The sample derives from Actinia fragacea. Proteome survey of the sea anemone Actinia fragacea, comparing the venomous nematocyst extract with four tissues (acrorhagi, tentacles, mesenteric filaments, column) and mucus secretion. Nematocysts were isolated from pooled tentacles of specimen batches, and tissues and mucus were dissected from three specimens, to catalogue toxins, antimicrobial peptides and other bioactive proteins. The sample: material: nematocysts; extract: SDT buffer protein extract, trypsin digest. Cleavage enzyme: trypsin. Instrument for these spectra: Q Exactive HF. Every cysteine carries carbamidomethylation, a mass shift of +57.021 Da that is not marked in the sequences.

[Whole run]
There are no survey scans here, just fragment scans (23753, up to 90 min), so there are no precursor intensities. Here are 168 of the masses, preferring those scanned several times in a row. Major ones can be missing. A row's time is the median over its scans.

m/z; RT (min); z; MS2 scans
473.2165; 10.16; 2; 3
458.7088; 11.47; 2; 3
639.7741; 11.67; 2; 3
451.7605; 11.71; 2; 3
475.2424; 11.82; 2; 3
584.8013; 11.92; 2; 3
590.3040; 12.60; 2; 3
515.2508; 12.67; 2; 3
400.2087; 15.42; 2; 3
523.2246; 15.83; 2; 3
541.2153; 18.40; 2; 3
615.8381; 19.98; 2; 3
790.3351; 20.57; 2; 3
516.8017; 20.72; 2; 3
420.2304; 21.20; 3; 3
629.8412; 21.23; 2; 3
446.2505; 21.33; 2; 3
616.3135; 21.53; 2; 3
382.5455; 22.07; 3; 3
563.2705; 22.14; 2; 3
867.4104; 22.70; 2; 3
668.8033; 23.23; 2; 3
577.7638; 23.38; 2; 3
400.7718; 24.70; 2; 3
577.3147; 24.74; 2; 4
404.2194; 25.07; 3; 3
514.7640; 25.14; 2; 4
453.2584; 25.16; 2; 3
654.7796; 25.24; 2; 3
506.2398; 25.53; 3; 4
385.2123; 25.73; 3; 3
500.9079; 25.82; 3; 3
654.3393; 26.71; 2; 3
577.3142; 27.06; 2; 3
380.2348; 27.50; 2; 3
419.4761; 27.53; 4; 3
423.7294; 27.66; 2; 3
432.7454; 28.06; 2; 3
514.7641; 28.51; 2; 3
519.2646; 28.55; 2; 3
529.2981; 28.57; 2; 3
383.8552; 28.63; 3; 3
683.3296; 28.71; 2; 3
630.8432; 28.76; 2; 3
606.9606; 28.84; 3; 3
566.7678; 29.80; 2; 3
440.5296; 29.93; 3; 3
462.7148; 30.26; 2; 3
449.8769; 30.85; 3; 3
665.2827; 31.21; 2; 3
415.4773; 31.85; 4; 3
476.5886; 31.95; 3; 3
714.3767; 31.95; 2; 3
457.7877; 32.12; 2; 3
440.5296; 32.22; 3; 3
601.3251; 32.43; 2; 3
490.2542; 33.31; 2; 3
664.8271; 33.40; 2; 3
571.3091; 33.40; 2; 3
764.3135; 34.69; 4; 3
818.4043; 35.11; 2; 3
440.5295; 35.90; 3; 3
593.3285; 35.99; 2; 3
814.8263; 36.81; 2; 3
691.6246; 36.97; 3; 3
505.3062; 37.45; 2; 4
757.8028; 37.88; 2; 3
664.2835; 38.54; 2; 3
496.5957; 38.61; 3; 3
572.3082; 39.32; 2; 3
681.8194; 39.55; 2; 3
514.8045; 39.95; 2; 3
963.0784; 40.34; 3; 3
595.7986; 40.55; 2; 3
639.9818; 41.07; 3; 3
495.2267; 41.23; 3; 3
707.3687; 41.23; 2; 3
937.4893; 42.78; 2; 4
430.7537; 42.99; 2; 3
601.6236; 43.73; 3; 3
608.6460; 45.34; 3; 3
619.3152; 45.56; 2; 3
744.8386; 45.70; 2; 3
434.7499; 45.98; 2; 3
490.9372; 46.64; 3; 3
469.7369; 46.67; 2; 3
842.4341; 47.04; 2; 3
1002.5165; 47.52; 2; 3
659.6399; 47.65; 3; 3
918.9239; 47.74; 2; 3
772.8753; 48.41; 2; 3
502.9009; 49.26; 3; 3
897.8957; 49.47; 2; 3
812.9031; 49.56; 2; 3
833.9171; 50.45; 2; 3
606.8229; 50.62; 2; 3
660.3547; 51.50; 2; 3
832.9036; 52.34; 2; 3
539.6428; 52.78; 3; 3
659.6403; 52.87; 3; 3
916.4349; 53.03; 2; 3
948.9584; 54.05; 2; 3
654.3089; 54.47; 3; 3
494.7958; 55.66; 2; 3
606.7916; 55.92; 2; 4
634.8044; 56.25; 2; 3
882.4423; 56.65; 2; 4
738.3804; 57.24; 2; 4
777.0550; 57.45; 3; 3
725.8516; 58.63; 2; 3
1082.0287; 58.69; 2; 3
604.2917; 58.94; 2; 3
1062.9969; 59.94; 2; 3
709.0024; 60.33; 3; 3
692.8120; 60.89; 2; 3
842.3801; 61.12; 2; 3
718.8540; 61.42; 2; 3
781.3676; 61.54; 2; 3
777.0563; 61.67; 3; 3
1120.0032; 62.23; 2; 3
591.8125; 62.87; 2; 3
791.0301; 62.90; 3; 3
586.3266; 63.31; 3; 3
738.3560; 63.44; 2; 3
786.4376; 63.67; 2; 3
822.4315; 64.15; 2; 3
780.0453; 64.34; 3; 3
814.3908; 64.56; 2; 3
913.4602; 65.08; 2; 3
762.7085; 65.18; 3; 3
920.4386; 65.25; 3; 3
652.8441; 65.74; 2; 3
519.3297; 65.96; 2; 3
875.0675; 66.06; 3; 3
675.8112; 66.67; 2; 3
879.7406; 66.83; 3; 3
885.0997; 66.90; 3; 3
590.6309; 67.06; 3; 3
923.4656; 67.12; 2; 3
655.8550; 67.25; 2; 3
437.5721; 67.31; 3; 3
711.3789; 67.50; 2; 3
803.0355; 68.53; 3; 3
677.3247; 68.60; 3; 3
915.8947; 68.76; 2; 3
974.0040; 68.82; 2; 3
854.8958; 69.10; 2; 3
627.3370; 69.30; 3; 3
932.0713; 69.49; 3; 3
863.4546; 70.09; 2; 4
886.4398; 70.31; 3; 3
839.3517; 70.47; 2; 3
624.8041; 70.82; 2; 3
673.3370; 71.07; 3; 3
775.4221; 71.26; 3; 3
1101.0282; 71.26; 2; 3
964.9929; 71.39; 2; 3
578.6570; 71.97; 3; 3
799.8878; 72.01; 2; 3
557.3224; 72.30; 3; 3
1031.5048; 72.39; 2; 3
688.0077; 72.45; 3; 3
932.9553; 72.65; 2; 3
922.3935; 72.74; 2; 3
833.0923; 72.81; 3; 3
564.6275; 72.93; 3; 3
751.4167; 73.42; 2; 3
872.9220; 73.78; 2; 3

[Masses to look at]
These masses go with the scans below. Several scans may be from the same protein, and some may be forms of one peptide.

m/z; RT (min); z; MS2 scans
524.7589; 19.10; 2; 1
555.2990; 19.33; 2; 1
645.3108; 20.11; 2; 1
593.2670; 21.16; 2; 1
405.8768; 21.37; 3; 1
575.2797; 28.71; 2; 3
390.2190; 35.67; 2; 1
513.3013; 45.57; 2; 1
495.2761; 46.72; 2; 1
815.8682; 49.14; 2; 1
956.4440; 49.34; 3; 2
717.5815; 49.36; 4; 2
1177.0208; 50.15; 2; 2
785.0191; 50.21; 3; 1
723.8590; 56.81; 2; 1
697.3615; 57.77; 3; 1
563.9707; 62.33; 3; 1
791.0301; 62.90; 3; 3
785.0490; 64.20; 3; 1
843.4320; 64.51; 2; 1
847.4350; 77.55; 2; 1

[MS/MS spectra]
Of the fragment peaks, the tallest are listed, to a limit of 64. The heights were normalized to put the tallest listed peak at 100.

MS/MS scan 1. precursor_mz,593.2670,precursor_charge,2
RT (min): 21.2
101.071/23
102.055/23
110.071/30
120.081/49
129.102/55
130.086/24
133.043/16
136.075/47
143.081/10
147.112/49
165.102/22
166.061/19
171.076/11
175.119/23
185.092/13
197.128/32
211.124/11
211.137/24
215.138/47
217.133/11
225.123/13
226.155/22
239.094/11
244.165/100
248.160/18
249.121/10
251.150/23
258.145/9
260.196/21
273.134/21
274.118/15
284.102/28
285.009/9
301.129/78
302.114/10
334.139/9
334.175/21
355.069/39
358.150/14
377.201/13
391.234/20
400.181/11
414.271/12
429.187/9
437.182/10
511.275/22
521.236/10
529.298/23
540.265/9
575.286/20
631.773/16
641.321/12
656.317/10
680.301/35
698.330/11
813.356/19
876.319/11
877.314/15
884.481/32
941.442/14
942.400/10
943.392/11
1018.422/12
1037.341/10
ID: ELEDSAYETK at M+1
Reliability: probable
From: receptor protein-tyrosine kinase (LOC116296531, A0A6P8HVI3, Actinia tenebrosa)
Matched peaks:
102.055  a1
129.102  y1-H2O
130.086  y1-NH3
136.075  immonium Y
147.112  y1
215.138  a2
225.123  b2-H2O
248.160  y2
377.201  y3
540.265  y4
698.330  y6
813.356  y7
942.400  y8

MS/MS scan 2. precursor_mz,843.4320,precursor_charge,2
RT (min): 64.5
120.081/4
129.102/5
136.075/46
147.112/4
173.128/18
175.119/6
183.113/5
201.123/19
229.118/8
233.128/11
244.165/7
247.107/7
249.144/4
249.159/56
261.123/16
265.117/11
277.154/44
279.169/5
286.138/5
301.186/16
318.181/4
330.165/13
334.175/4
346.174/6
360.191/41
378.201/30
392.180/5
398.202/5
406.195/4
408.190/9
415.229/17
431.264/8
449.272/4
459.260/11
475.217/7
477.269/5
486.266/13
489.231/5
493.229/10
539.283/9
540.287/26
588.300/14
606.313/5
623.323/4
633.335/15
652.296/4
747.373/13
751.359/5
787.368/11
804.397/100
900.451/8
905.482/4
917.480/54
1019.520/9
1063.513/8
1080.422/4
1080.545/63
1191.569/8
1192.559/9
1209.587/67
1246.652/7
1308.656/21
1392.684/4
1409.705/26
ID: LYTVEYLGNFANGPK
Reliability: secure
From: Bleomycin hydrolase (LOC116295917, A0A6P8I4L2, Actinia tenebrosa)
Matched peaks:
120.081  immonium F
129.102  y1-H2O
136.075  immonium Y
147.112  y1
173.128  internal TV-CO
183.113  internal TV-H2O
201.123  internal TV
229.118  internal VE
244.165  y2
247.107  internal YT-H2O
249.159  a2
265.117  internal YT
277.154  b2
301.186  y3
330.165  internal TVE
334.175  internal YLG
360.191  b3-H2O
378.201  b3
392.180  internal VEY
398.202  y4-NH3
406.195  internal EYL
415.229  y4
449.272  a4
459.260  b4-H2O
477.269  b4
486.266  y5
493.229  internal YTVE
588.300  b5-H2O
606.313  b5
633.335  y6
747.373  y7
751.359  b6-H2O
787.368  y8-NH3
804.397  y8
900.451  y9-NH3
917.480  y9
1063.513  y10-NH3
1080.545  y10
1191.569  y11-H2O
1192.559  y11-NH3
1209.587  y11
1308.656  y12
1392.684  y13-NH3
1409.705  y13

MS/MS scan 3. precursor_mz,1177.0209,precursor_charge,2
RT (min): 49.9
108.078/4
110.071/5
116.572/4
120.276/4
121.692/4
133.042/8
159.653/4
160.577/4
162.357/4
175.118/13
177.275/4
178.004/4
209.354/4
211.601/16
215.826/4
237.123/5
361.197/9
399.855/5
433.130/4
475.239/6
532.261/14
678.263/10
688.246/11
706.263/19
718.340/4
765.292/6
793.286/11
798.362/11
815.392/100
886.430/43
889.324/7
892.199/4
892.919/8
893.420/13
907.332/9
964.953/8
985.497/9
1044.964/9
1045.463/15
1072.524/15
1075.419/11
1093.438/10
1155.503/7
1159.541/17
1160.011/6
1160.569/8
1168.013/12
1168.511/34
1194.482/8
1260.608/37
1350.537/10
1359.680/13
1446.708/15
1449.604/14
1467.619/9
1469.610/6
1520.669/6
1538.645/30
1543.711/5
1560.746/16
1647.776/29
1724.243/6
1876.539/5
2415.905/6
ID: TYCGSHSNSVTSSVAPWGNWR
Reliability: secure
From: Vitelline membrane outer layer protein 1 homolog (LOC116292777, A0A6P8HLZ2, Actinia tenebrosa)
Matched peaks:
110.071  immonium H
133.042  immonium C(cam)
175.118  y1
237.123  a2
361.197  y2
475.239  y3
532.261  y4
678.263  a6
688.246  b6-H2O
706.263  b6
718.340  y5
765.292  a7
793.286  b7
798.362  y6-NH3
815.392  y6
886.430  y7
889.324  b8-H2O
892.919  y16++
893.420  y16++ 13C
907.332  b8
964.953  y18++
985.497  y8
1044.964  y19++
1045.463  y19++ 13C
1072.524  y9
1075.419  b10-H2O
1093.438  b10
1168.013  precursor-H2O++
1168.511  precursor-NH3++
1194.482  b11
1260.608  y11
1350.537  b13-H2O
1359.680  y12
1446.708  y13
1449.604  b14-H2O
1467.619  b14
1538.645  b15
1543.711  y14-NH3
1560.746  y14
1647.776  y15

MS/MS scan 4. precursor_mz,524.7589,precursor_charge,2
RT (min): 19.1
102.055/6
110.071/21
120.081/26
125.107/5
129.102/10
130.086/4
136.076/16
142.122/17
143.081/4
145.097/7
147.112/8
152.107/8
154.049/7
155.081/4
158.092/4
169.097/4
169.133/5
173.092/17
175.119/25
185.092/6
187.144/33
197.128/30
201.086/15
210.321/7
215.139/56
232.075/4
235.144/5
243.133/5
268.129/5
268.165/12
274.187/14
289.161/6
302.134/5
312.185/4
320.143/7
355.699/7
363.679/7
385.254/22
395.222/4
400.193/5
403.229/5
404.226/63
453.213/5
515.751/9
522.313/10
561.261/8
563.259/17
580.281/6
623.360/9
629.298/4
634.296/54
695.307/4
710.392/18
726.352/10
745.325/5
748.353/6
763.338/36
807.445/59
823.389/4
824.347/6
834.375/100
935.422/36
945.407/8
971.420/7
ID: LTAEACEVR
Reliability: secure
From: V-type proton ATPase subunit H (LOC116286463, A0A6P8H7X7, Actinia tenebrosa)
Matched peaks:
102.055  immonium E
145.097  internal TA-CO
155.081  internal TA-H2O
158.092  y1-NH3
173.092  internal TA
175.119  y1
187.144  a2
197.128  b2-H2O
201.086  internal AE
215.139  b2
232.075  internal AC
268.165  b3-H2O
274.187  y2
302.134  internal TAE
403.229  y3
515.751  precursor-H2O++
563.259  y4
634.296  y5
745.325  y6-H2O
763.338  y6
834.375  y7
935.422  y8
Further peaks fit a co-eluting peptide: ELPSTHPIR [z=2] - b2 243.133, y3 385.254, y4 522.313, y5 623.360, y6 710.392, y7 807.445

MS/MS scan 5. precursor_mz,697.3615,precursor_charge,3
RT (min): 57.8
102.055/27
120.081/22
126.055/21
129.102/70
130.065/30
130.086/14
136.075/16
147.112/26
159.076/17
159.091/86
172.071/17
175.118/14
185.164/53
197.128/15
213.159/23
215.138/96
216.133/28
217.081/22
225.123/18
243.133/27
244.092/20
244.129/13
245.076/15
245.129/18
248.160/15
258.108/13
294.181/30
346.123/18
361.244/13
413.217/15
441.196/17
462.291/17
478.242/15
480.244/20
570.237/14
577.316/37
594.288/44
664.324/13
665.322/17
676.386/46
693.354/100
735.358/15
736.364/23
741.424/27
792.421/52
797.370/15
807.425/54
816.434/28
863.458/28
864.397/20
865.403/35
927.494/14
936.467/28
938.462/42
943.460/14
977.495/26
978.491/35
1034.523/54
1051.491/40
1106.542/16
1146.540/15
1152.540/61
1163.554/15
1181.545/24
ID: ISKPAPFWEGNAVVNGEFK
Reliability: secure
From: thioredoxin-dependent peroxiredoxin (LOC116302337, A0A6P8IL11, Actinia tenebrosa)
Matched peaks:
102.055  immonium E
120.081  immonium F
129.102  y1-H2O
130.086  y1-NH3
147.112  y1
159.091  immonium W
294.181  y2
413.217  internal PAPF
480.244  y4
594.288  y5
693.354  y6
741.424  b7
792.421  y7
863.458  y8
927.494  b8
936.467  y17-H2O++
977.495  y9
1034.523  y10
1146.540  y11-NH3
1163.554  y11
Further peaks fit a co-eluting peptide: SAEQLEAWMATR [z=2] - b2 159.076, y1 175.118, y4 478.242, y5 664.324, y6 735.358, y7 864.397

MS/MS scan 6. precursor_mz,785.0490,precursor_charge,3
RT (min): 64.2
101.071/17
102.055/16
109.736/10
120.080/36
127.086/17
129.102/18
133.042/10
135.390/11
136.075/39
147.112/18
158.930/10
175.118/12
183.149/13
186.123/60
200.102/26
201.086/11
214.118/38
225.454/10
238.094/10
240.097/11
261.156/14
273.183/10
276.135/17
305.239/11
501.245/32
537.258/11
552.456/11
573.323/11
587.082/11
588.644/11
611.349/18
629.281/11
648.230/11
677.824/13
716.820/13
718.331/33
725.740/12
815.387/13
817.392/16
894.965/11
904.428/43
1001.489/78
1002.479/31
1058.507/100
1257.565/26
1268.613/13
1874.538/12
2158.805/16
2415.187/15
ID: NVGTFFTTAEQVGPSVEEQANK
Reliability: probable
From: Delta-1-pyrroline-5-carboxylate synthase (LOC116304561, A0A6P8IVM3, Actinia tenebrosa)
Matched peaks:
101.071  immonium Q
102.055  immonium E
120.080  immonium F
129.102  y1-H2O
147.112  y1
186.123  a2
200.102  internal QA
201.086  internal AE
214.118  b2
261.156  y2
501.245  y9++
718.331  y6
817.392  y7
904.428  y8
1001.489  y9
1058.507  y10
1268.613  y12-NH3

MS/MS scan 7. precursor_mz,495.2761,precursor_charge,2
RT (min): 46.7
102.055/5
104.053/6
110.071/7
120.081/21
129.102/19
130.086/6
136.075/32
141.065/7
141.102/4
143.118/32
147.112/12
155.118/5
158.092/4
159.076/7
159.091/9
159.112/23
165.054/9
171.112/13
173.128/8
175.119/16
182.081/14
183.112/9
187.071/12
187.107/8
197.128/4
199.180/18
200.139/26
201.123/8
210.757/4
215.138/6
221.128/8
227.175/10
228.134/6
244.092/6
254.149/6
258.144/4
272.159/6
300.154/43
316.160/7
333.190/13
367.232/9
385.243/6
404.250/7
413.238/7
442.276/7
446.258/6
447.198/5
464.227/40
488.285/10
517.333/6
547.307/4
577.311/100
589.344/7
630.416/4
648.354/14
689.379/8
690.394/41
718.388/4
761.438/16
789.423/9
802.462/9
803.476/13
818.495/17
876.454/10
ID: ADLIIMGTR
Reliability: secure
From: Uncharacterized protein LOC116296726 isoform X1 (LOC116296726, A0A6P8HZ07, Actinia tenebrosa)
Matched peaks:
104.053  immonium M
158.092  y1-NH3
159.076  a2
175.119  y1
187.071  b2
272.159  a3
300.154  b3
316.160  y3-NH3
333.190  y3
385.243  a4
413.238  b4
447.198  y4-NH3
464.227  y4
577.311  y5
690.394  y6
803.476  y7
Further peaks fit a co-eluting peptide: NLLTTLGEK [z=2] - y1 147.112, b2 228.134, y4 446.258, y5 547.307, y6 648.354, y7 761.438

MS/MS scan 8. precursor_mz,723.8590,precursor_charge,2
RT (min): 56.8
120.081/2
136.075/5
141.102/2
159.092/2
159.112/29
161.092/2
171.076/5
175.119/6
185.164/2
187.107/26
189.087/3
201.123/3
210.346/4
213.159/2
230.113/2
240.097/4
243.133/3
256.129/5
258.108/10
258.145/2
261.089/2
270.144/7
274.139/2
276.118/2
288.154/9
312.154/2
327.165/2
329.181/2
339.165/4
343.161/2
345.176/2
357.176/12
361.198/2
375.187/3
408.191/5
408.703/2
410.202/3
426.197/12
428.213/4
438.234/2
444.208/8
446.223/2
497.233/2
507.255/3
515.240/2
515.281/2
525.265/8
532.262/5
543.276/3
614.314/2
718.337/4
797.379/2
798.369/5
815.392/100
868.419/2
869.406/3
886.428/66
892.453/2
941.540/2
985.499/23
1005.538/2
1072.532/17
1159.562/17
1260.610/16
Against scan 3, this peptide measures about 906.32 Da lighter. Shared peaks include that scan's y2, y4, y5, y6, y7, y8, y9 and y11. Moved by the same mass: scan 3's b10 to 187.107 (b2 here), b11 to 288.154 (b3 here).
ID: SVTSSVAPWGNWR
Reliability: secure
From: Vitelline membrane outer layer protein 1 homolog (LOC116292777, A0A6P8HLZ2, Actinia tenebrosa)
Matched peaks:
159.092  immonium W
159.112  a2
161.092  internal TS-CO
171.076  internal TS-H2O
175.119  y1
187.107  b2
189.087  internal TS
201.123  internal VT
256.129  internal SSV-H2O
258.108  internal TSS-H2O
258.145  internal SVA
270.144  b3-H2O
274.139  internal SSV
276.118  internal TSS
288.154  b3
345.176  internal SSVA
357.176  b4-H2O
361.198  y2
375.187  b4
444.208  b5-H2O
515.240  y4-NH3
532.262  y4
543.276  b6-H2O
614.314  b7-H2O
718.337  y5
798.369  y6-NH3
815.392  y6
869.406  y7-NH3
886.428  y7
985.499  y8
1072.532  y9
1159.562  y10
1260.610  y11

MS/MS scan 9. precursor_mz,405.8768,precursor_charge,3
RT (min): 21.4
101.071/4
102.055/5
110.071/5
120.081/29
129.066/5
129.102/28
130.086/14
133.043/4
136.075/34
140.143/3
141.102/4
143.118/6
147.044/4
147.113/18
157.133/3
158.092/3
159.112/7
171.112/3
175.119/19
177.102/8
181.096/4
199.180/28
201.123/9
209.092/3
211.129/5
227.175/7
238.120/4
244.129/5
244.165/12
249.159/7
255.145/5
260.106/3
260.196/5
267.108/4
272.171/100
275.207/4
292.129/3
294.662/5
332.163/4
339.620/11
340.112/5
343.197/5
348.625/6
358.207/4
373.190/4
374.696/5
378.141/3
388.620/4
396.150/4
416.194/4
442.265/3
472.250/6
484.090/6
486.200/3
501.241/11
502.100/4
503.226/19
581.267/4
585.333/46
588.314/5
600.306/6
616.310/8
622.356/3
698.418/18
ID: DKVCIVNDPR
Reliability: secure
From: Bleomycin hydrolase (LOC116295917, A0A6P8I4L2, Actinia tenebrosa)
Matched peaks:
133.043  immonium C(cam)
158.092  y1-NH3
175.119  y1
244.129  b2
255.145  y2-NH3
272.171  y2
343.197  b3
373.190  internal VCI
486.200  b4-NH3
501.241  y4
503.226  b4
588.314  a5
600.306  y5
616.310  b5

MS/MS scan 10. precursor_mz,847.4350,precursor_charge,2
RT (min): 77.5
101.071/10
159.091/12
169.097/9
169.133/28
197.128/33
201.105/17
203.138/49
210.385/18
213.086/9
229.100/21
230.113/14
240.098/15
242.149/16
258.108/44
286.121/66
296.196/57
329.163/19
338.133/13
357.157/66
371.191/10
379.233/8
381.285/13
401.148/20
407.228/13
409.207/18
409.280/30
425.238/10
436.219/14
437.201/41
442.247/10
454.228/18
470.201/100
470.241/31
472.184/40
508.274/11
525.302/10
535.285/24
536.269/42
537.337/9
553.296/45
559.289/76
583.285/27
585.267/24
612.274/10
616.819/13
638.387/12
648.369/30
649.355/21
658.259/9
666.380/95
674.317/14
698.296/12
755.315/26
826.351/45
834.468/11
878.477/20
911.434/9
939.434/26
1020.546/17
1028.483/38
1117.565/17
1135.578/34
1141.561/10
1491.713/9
ID: QEPVVLPAWDPMGALA
Reliability: secure
From: Bleomycin hydrolase (LOC116295917, A0A6P8I4L2, Actinia tenebrosa)
Matched peaks:
101.071  a1
159.091  immonium W
169.097  internal PA
169.133  internal PV-CO
197.128  internal PV
201.105  internal PM-CO
203.138  y2
213.086  internal DP
229.100  internal PM
230.113  a2
240.098  b2-H2O
242.149  internal GAL
258.108  b2
286.121  internal PMG
296.196  internal PVV
338.133  b3-NH3
357.157  internal PMGA
401.148  internal DPMG
409.280  internal PVVL
425.238  internal EPVV
436.219  b4-H2O
437.201  b4-NH3
454.228  b4
470.201  internal PAWD
470.241  internal PMGAL
525.302  a5
535.285  b5-H2O
536.269  b5-NH3
553.296  b5
559.289  y6
638.387  a6
648.369  b6-H2O
649.355  b6-NH3
666.380  b6
674.317  y7
698.296  internal PAWDPM
834.468  b8
1020.546  b9
1028.483  y10
1117.565  b10-H2O
1135.578  b10
1141.561  y11
1491.713  b14

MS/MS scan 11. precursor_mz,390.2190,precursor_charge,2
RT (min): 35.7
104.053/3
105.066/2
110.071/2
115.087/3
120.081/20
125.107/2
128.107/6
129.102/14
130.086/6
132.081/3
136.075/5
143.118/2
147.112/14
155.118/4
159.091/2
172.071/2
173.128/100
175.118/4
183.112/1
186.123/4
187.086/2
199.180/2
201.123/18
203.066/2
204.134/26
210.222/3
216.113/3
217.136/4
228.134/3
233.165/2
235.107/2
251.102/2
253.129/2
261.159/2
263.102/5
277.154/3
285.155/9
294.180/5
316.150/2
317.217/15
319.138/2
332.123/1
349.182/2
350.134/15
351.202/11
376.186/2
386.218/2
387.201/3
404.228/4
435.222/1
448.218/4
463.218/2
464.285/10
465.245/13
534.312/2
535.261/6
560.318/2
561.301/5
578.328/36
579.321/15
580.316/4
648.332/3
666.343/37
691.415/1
ID: LSDFLGK
Reliability: secure
From: thioredoxin-dependent peroxiredoxin (LOC116302337, A0A6P8IL11, Actinia tenebrosa)
Matched peaks:
120.081  immonium F
129.102  y1-H2O
130.086  y1-NH3
147.112  y1
173.128  a2
183.112  b2-H2O
186.123  y2-H2O
201.123  b2
203.066  internal SD
204.134  y2
233.165  internal FL-CO
235.107  internal DF-CO
261.159  internal FL
263.102  internal DF
316.150  b3
317.217  y3
332.123  internal SDF-H2O
350.134  internal SDF
376.186  internal DFL
435.222  a4
463.218  b4
464.285  y4
561.301  y5-H2O
648.332  y6-H2O
666.343  y6

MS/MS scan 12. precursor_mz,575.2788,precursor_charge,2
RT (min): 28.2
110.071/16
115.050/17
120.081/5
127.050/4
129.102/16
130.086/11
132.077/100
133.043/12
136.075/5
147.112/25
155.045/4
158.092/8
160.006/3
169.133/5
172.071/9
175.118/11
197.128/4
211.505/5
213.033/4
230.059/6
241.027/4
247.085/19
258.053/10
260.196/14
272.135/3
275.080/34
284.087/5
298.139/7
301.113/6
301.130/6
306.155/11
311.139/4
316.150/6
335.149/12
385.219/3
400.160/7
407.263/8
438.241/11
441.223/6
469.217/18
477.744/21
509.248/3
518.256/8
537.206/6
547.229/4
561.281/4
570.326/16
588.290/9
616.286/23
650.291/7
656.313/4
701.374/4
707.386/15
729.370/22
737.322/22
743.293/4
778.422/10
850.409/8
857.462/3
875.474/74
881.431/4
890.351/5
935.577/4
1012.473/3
ID: NCPAHYFLK
Reliability: secure
From: Vitelline membrane outer layer protein 1 homolog (LOC116292777, A0A6P8HLZ2, Actinia tenebrosa)
Matched peaks:
110.071  immonium H
120.081  immonium F
129.102  y1-H2O
130.086  y1-NH3
133.043  immonium C(cam)
136.075  immonium Y
147.112  y1
247.085  a2
258.053  b2-NH3
260.196  y2
275.080  b2
306.155  internal PAH
407.263  y3
438.241  y7++
469.217  internal PAHY
518.256  y8++
561.281  internal HYFL
570.326  y4
616.286  internal PAHYF
707.386  y5
729.370  internal PAHYFL
743.293  b6
778.422  y6
875.474  y7
890.351  b7

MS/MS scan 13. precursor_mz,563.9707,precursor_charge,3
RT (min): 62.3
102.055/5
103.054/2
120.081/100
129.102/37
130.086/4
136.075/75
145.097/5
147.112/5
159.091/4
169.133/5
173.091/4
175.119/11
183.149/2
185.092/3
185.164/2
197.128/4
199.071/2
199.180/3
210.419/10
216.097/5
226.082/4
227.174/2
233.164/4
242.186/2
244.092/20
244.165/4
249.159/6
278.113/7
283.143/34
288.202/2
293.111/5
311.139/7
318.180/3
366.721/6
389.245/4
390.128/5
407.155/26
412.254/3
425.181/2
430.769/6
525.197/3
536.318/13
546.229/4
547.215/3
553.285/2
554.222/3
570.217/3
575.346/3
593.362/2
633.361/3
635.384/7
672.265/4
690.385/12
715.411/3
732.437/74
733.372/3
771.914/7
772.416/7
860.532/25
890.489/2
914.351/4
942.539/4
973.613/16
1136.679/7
ID: unknown

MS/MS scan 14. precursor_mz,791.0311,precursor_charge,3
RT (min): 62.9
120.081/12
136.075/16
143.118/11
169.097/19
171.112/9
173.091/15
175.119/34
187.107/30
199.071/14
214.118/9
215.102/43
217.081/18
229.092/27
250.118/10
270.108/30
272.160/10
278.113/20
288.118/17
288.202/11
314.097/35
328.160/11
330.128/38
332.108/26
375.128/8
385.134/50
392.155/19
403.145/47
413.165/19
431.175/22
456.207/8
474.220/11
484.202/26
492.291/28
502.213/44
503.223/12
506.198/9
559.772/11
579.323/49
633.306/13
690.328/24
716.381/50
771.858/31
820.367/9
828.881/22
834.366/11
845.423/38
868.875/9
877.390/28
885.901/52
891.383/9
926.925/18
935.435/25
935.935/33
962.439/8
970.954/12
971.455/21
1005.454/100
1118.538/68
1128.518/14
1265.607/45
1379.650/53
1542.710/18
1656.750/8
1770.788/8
ID: VDDTAVNNYNFLCEHSGFIR
Reliability: secure
From: Vitelline membrane outer layer protein 1 homolog (LOC116292777, A0A6P8HLZ2, Actinia tenebrosa)
Matched peaks:
120.081  immonium F
136.075  immonium Y
143.118  internal AV-CO
171.112  internal AV
173.091  internal TA
175.119  y1
187.107  a2
199.071  internal DT-H2O
214.118  internal VN
215.102  b2
217.081  internal DT
229.092  internal NN
250.118  internal NY-CO
270.108  internal DTA-H2O
272.160  internal TAV
278.113  internal NY
288.118  internal DTA
288.202  y2
314.097  internal DDT-H2O
328.160  internal VNN
330.128  b3
332.108  internal DDT
392.155  internal NNY
403.145  internal DDTA
413.165  b4-H2O
431.175  b4
474.220  a5
484.202  b5-H2O
492.291  y4
502.213  b5
506.198  internal NNYN
559.772  y9++
579.323  y5
633.306  y10++
690.328  y11++
716.381  y6
771.858  y12++
820.367  y13-NH3++
828.881  y13++
845.423  y7
877.390  y14-NH3++
885.901  y14++
926.925  y15-NH3++
935.435  y15++
935.935  y15++ 13C
962.439  y16-NH3++
970.954  y16++
971.455  y16++ 13C
1005.454  y8
1118.538  y9
1265.607  y10
1379.650  y11
1542.710  y12
1656.750  y13
1770.788  y14

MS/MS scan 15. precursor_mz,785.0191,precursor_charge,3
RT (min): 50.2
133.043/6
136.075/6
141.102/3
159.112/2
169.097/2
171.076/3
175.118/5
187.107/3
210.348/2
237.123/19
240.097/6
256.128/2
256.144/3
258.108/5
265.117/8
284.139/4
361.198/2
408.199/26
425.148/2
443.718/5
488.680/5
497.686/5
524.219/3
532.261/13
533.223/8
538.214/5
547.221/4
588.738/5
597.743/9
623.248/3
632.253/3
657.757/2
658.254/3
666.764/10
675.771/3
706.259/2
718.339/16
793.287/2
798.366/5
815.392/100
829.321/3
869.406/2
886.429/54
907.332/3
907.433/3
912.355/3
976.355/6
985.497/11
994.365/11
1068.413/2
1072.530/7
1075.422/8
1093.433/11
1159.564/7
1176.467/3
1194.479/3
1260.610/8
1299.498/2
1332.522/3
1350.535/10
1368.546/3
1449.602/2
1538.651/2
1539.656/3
Same neutral mass as scan 3, in a different charge state and at about the same time. Shared peaks include that scan's y2, y4, y5, y6, y7, y8, y9 and y11.
ID: TYCGSHSNSVTSSVAPWGNWR
Reliability: secure
From: Vitelline membrane outer layer protein 1 homolog (LOC116292777, A0A6P8HLZ2, Actinia tenebrosa)
Matched peaks:
133.043  immonium C(cam)
136.075  immonium Y
141.102  internal AP-CO
159.112  internal SV-CO
169.097  internal AP
175.118  y1
187.107  internal SV
237.123  a2
256.144  internal PW-CO
265.117  b2
284.139  internal PW
361.198  y2
408.199  y6++
425.148  b3
443.718  y7++
488.680  b9-H2O++
497.686  b9++
532.261  y4
538.214  b10-H2O++
547.221  b10++
588.738  b11-H2O++
597.743  b11++
632.253  b12-H2O++
675.771  b13-H2O++
706.259  b6
718.339  y5
793.287  b7
798.366  y6-NH3
815.392  y6
869.406  y7-NH3
886.429  y7
907.332  b8
976.355  b9-H2O
985.497  y8
994.365  b9
1072.530  y9
1075.422  b10-H2O
1093.433  b10
1159.564  y10
1176.467  b11-H2O
1194.479  b11
1260.610  y11
1350.535  b13-H2O
1368.546  b13
1449.602  b14-H2O
1538.651  b15
1539.656  b15 13C

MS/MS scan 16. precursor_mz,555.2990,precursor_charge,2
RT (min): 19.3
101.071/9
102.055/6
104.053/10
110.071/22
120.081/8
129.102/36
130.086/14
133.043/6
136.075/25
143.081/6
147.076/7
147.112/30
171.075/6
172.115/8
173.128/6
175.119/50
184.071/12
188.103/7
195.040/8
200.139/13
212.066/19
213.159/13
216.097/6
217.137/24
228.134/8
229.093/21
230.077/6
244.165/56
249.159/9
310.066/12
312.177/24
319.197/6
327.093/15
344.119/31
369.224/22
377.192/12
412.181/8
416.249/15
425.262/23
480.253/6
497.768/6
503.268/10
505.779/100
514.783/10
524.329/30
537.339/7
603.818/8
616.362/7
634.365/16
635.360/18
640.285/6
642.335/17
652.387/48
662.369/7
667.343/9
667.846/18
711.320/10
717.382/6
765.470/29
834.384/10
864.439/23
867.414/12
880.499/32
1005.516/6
ID: NLEHSIPTAK
Reliability: probable
From: NADH dehydrogenase [ubiquinone] 1 alpha subcomplex subunit 7 (LOC116292962, A0A6P8HU04, Actinia tenebrosa)
Matched peaks:
102.055  immonium E
110.071  immonium H
129.102  y1-H2O
130.086  y1-NH3
147.112  y1
200.139  a2
228.134  b2
319.197  y3
416.249  y4
616.362  y6

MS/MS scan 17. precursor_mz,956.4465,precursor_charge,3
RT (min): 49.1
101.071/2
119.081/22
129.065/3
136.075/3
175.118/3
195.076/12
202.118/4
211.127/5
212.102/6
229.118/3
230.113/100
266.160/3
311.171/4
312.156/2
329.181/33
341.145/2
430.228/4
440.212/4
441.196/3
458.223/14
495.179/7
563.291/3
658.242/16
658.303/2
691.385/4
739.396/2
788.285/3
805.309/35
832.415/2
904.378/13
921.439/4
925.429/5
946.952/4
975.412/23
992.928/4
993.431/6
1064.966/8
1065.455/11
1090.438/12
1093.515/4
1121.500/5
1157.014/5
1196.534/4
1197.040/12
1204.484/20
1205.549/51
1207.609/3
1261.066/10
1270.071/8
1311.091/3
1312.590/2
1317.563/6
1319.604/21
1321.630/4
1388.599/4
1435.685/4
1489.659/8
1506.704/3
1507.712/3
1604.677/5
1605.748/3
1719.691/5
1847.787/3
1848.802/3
ID: TQVEPALGSHKDDTALNDAVFYCCR
Reliability: probable
From: Vitelline membrane outer layer protein 1 homolog (LOC116292777, A0A6P8HLZ2, Actinia tenebrosa)
Matched peaks:
101.071  immonium Q
136.075  immonium Y
175.118  y1
202.118  a2
212.102  b2-H2O
229.118  internal VE
230.113  b2
266.160  internal HK
311.171  b3-H2O
312.156  b3-NH3
329.181  b3
430.228  a4
440.212  b4-H2O
441.196  b4-NH3
458.223  b4
495.179  y3
563.291  internal PALGSH
658.242  y4
739.396  b7
788.285  y5-NH3
805.309  y5
832.415  b16++
904.378  y6
946.952  b18++
975.412  y7
992.928  y16++
993.431  y16++ 13C
1064.966  y18++
1090.438  y8
1121.500  y19++
1157.014  y20++
1196.534  y21-H2O++
1197.040  y21-NH3++
1204.484  y9
1205.549  y21++
1261.066  y22-H2O++
1270.071  y22++
1311.091  y23-NH3++
1317.563  y10
1319.604  y23++
1388.599  y11
1489.659  y12
1604.677  y13
1719.691  y14
1847.787  y15
1848.802  y15 13C

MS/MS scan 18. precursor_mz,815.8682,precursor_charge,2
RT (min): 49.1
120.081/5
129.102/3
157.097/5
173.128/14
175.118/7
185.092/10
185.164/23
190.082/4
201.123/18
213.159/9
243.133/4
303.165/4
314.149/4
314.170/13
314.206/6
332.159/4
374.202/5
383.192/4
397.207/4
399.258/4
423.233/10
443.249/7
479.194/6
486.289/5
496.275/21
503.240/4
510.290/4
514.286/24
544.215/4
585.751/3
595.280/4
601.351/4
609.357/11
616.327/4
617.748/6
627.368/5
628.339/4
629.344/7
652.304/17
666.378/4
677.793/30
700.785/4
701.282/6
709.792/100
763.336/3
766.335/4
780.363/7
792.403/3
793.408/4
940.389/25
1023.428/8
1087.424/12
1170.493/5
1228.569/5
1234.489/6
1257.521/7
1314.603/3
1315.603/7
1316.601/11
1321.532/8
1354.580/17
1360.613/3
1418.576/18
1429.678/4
ID: VIPSFM[Oxidation]CQGGDFTR
Reliability: favoured
Matched peaks:
120.081  immonium F
157.097  internal PS-CO
175.118  y1
185.092  internal PS
185.164  a2
213.159  b2
314.149  internal PSF-H2O
332.159  internal PSF
423.233  y3
479.194  internal PSFM[Oxidation]
544.215  y9++
585.751  y10-CH4SO++
595.280  y5
617.748  y10++
652.304  y6
677.793  y12-CH4SO++
700.785  y12-H2O++
701.282  y12-NH3++
709.792  y12++
763.336  y7-NH3
766.335  y13++
780.363  y7
940.389  y8
1023.428  y9-CH4SO
1087.424  y9
1170.493  y10-CH4SO
1234.489  y10
1257.521  y11-CH4SO
1321.532  y11
1354.580  y12-CH4SO
1418.576  y12

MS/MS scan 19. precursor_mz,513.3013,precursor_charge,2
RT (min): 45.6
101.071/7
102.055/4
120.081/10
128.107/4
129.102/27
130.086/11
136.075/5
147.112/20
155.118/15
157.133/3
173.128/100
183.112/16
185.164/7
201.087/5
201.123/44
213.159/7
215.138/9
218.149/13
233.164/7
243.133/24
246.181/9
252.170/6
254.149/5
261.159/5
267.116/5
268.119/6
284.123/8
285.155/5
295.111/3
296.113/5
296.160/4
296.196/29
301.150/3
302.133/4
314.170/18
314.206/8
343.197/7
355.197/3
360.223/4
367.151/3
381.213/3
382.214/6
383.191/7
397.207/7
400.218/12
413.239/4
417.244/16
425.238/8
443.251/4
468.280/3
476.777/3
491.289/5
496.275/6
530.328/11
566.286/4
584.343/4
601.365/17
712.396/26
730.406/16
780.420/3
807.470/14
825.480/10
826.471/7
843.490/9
ID: TVITLDHVK
Reliability: outside chance
From: Uncharacterized protein LOC116305881 (LOC116305881, A0A6P8IX99, Actinia tenebrosa), if the peptide is right
Matched peaks:
129.102  y1-H2O
130.086  y1-NH3
147.112  y1
173.128  a2
183.112  b2-H2O
185.164  internal VI-CO
201.123  b2
213.159  internal VI
215.138  internal IT
246.181  y2
296.196  b3-H2O
314.206  b3
413.239  y7++
443.251  internal ITLD
712.396  y6
780.420  b7
807.470  y7-H2O
825.480  y7

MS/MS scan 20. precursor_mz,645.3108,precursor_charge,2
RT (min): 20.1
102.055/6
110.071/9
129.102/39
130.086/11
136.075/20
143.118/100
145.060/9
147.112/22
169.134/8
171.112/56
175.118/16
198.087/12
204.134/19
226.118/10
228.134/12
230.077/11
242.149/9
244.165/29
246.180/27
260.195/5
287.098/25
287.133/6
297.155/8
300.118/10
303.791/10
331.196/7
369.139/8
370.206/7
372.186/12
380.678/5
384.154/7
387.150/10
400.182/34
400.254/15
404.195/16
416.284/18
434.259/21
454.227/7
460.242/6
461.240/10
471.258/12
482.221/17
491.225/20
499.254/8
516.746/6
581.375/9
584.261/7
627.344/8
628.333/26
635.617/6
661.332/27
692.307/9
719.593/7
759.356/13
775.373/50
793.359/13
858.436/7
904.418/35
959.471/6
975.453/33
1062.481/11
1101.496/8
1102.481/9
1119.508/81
ID: AVGSAENGLSCPK
Reliability: secure
From: Ficolin-2-like (LOC116295107, A0A6P8I1D3, Actinia tenebrosa)
Matched peaks:
102.055  immonium E
129.102  y1-H2O
130.086  y1-NH3
143.118  a2
145.060  internal GS
147.112  y1
171.112  b2
228.134  b3
244.165  y2
297.155  b4-H2O
372.186  internal NGLS
404.195  y3
491.225  y4
661.332  y6
775.373  y7
904.418  y8
975.453  y9
1062.481  y10
1101.496  y11-H2O
1102.481  y11-NH3
1119.508  y11

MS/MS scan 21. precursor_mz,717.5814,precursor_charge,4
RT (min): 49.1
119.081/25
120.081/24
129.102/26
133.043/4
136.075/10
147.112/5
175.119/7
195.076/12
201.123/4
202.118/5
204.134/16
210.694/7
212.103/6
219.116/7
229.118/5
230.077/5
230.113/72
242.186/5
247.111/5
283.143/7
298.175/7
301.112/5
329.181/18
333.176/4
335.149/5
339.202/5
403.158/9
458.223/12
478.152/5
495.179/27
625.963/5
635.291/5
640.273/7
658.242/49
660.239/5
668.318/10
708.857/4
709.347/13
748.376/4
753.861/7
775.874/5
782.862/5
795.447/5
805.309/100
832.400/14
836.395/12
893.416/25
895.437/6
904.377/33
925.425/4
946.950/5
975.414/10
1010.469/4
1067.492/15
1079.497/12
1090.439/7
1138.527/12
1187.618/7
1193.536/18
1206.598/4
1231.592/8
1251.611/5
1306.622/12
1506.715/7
The same neutral mass as scan 17, in a different charge state and at about the same time. Shared peaks include that scan's b18++, y1, y3, y4, y5, y6, y7 and y8.
ID: TQVEPALGSHKDDTALNDAVFYCCR
Reliability: secure
From: Vitelline membrane outer layer protein 1 homolog (LOC116292777, A0A6P8HLZ2, Actinia tenebrosa)
Matched peaks:
120.081  immonium F
133.043  immonium C(cam)
136.075  immonium Y
175.119  y1
201.123  internal VE-CO
202.118  a2
212.103  b2-H2O
229.118  internal VE
230.077  internal ND
230.113  b2
301.112  internal NDA
329.181  b3
335.149  y2
339.202  internal PALG
403.158  y5++
458.223  b4
478.152  y3-NH3
495.179  y3
658.242  y4
775.874  b15++
805.309  y5
904.377  y6
946.950  b18++
975.414  y7
1090.439  y8
Further peaks fit a co-eluting peptide: KLNWGPVCFEGK [z=2] - y1 147.112, y2 204.134, b2 242.186, y3 333.176, y5 640.273, b7 795.447, y7 836.395, y8 893.416, y9 1079.497, y10 1193.536, b10 1231.592, y11 1306.622

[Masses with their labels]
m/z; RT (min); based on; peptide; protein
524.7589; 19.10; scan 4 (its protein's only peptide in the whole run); LTAEACEVR; V-type proton ATPase subunit H (A0A6P8H7X7) (rests on one peptide)
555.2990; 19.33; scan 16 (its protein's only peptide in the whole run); NLEHSIPTAK; NADH dehydrogenase [ubiquinone] 1 alpha subcomplex subunit 7 (A0A6P8HU04) (rests on one peptide)
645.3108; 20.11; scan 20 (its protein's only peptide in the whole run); AVGSAENGLSCPK; Ficolin-2-like (A0A6P8I1D3) (rests on one peptide)
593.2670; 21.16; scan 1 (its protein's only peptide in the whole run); ELEDSAYETK at M+1; receptor protein-tyrosine kinase (A0A6P8HVI3) (rests on one peptide)
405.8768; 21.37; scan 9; DKVCIVNDPR; Bleomycin hydrolase (A0A6P8I4L2)
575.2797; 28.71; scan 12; NCPAHYFLK; Vitelline membrane outer layer protein 1 homolog (A0A6P8HLZ2)
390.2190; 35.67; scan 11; LSDFLGK; thioredoxin-dependent peroxiredoxin (A0A6P8IL11)
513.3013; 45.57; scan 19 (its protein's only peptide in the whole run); TVITLDHVK (only a guess); Uncharacterized protein LOC116305881 (A0A6P8IX99), if the peptide is right (rests on one peptide)
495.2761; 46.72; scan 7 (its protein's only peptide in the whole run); ADLIIMGTR; Uncharacterized protein LOC116296726 isoform X1 (A0A6P8HZ07) (rests on one peptide)
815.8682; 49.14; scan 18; VIPSFM[Oxidation]CQGGDFTR (uncertain); -
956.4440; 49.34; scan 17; TQVEPALGSHKDDTALNDAVFYCCR; Vitelline membrane outer layer protein 1 homolog (A0A6P8HLZ2)
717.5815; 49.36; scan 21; TQVEPALGSHKDDTALNDAVFYCCR; Vitelline membrane outer layer protein 1 homolog (A0A6P8HLZ2)
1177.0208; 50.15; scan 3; TYCGSHSNSVTSSVAPWGNWR; Vitelline membrane outer layer protein 1 homolog (A0A6P8HLZ2)
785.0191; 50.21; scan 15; TYCGSHSNSVTSSVAPWGNWR; Vitelline membrane outer layer protein 1 homolog (A0A6P8HLZ2)
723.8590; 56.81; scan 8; SVTSSVAPWGNWR; Vitelline membrane outer layer protein 1 homolog (A0A6P8HLZ2)
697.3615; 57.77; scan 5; ISKPAPFWEGNAVVNGEFK; thioredoxin-dependent peroxiredoxin (A0A6P8IL11)
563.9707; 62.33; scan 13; unassigned; -
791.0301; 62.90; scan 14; VDDTAVNNYNFLCEHSGFIR; Vitelline membrane outer layer protein 1 homolog (A0A6P8HLZ2)
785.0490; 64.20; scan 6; NVGTFFTTAEQVGPSVEEQANK; Delta-1-pyrroline-5-carboxylate synthase (A0A6P8IVM3)
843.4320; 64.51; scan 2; LYTVEYLGNFANGPK; Bleomycin hydrolase (A0A6P8I4L2)
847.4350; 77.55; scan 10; QEPVVLPAWDPMGALA; Bleomycin hydrolase (A0A6P8I4L2)

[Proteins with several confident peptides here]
- Scans 2, 9 and 10: 3 peptides of Bleomycin hydrolase (LOC116295917, A0A6P8I4L2, Actinia tenebrosa). These scans cover residues 271-280, 286-300 and 465-480 of its 488 residues.
- Scans 3, 8, 12, 14, 15, 17 and 21: 5 peptides of Vitelline membrane outer layer protein 1 homolog (LOC116292777, A0A6P8HLZ2, Actinia tenebrosa). These scans cover residues 40-60, 64-72, 85-104 and 136-160 of its 170 residues.
- Scans 5 and 11: 2 peptides of thioredoxin-dependent peroxiredoxin (LOC116302337, A0A6P8IL11, Actinia tenebrosa). These scans cover residues 66-84 and 88-94 of its 262 residues.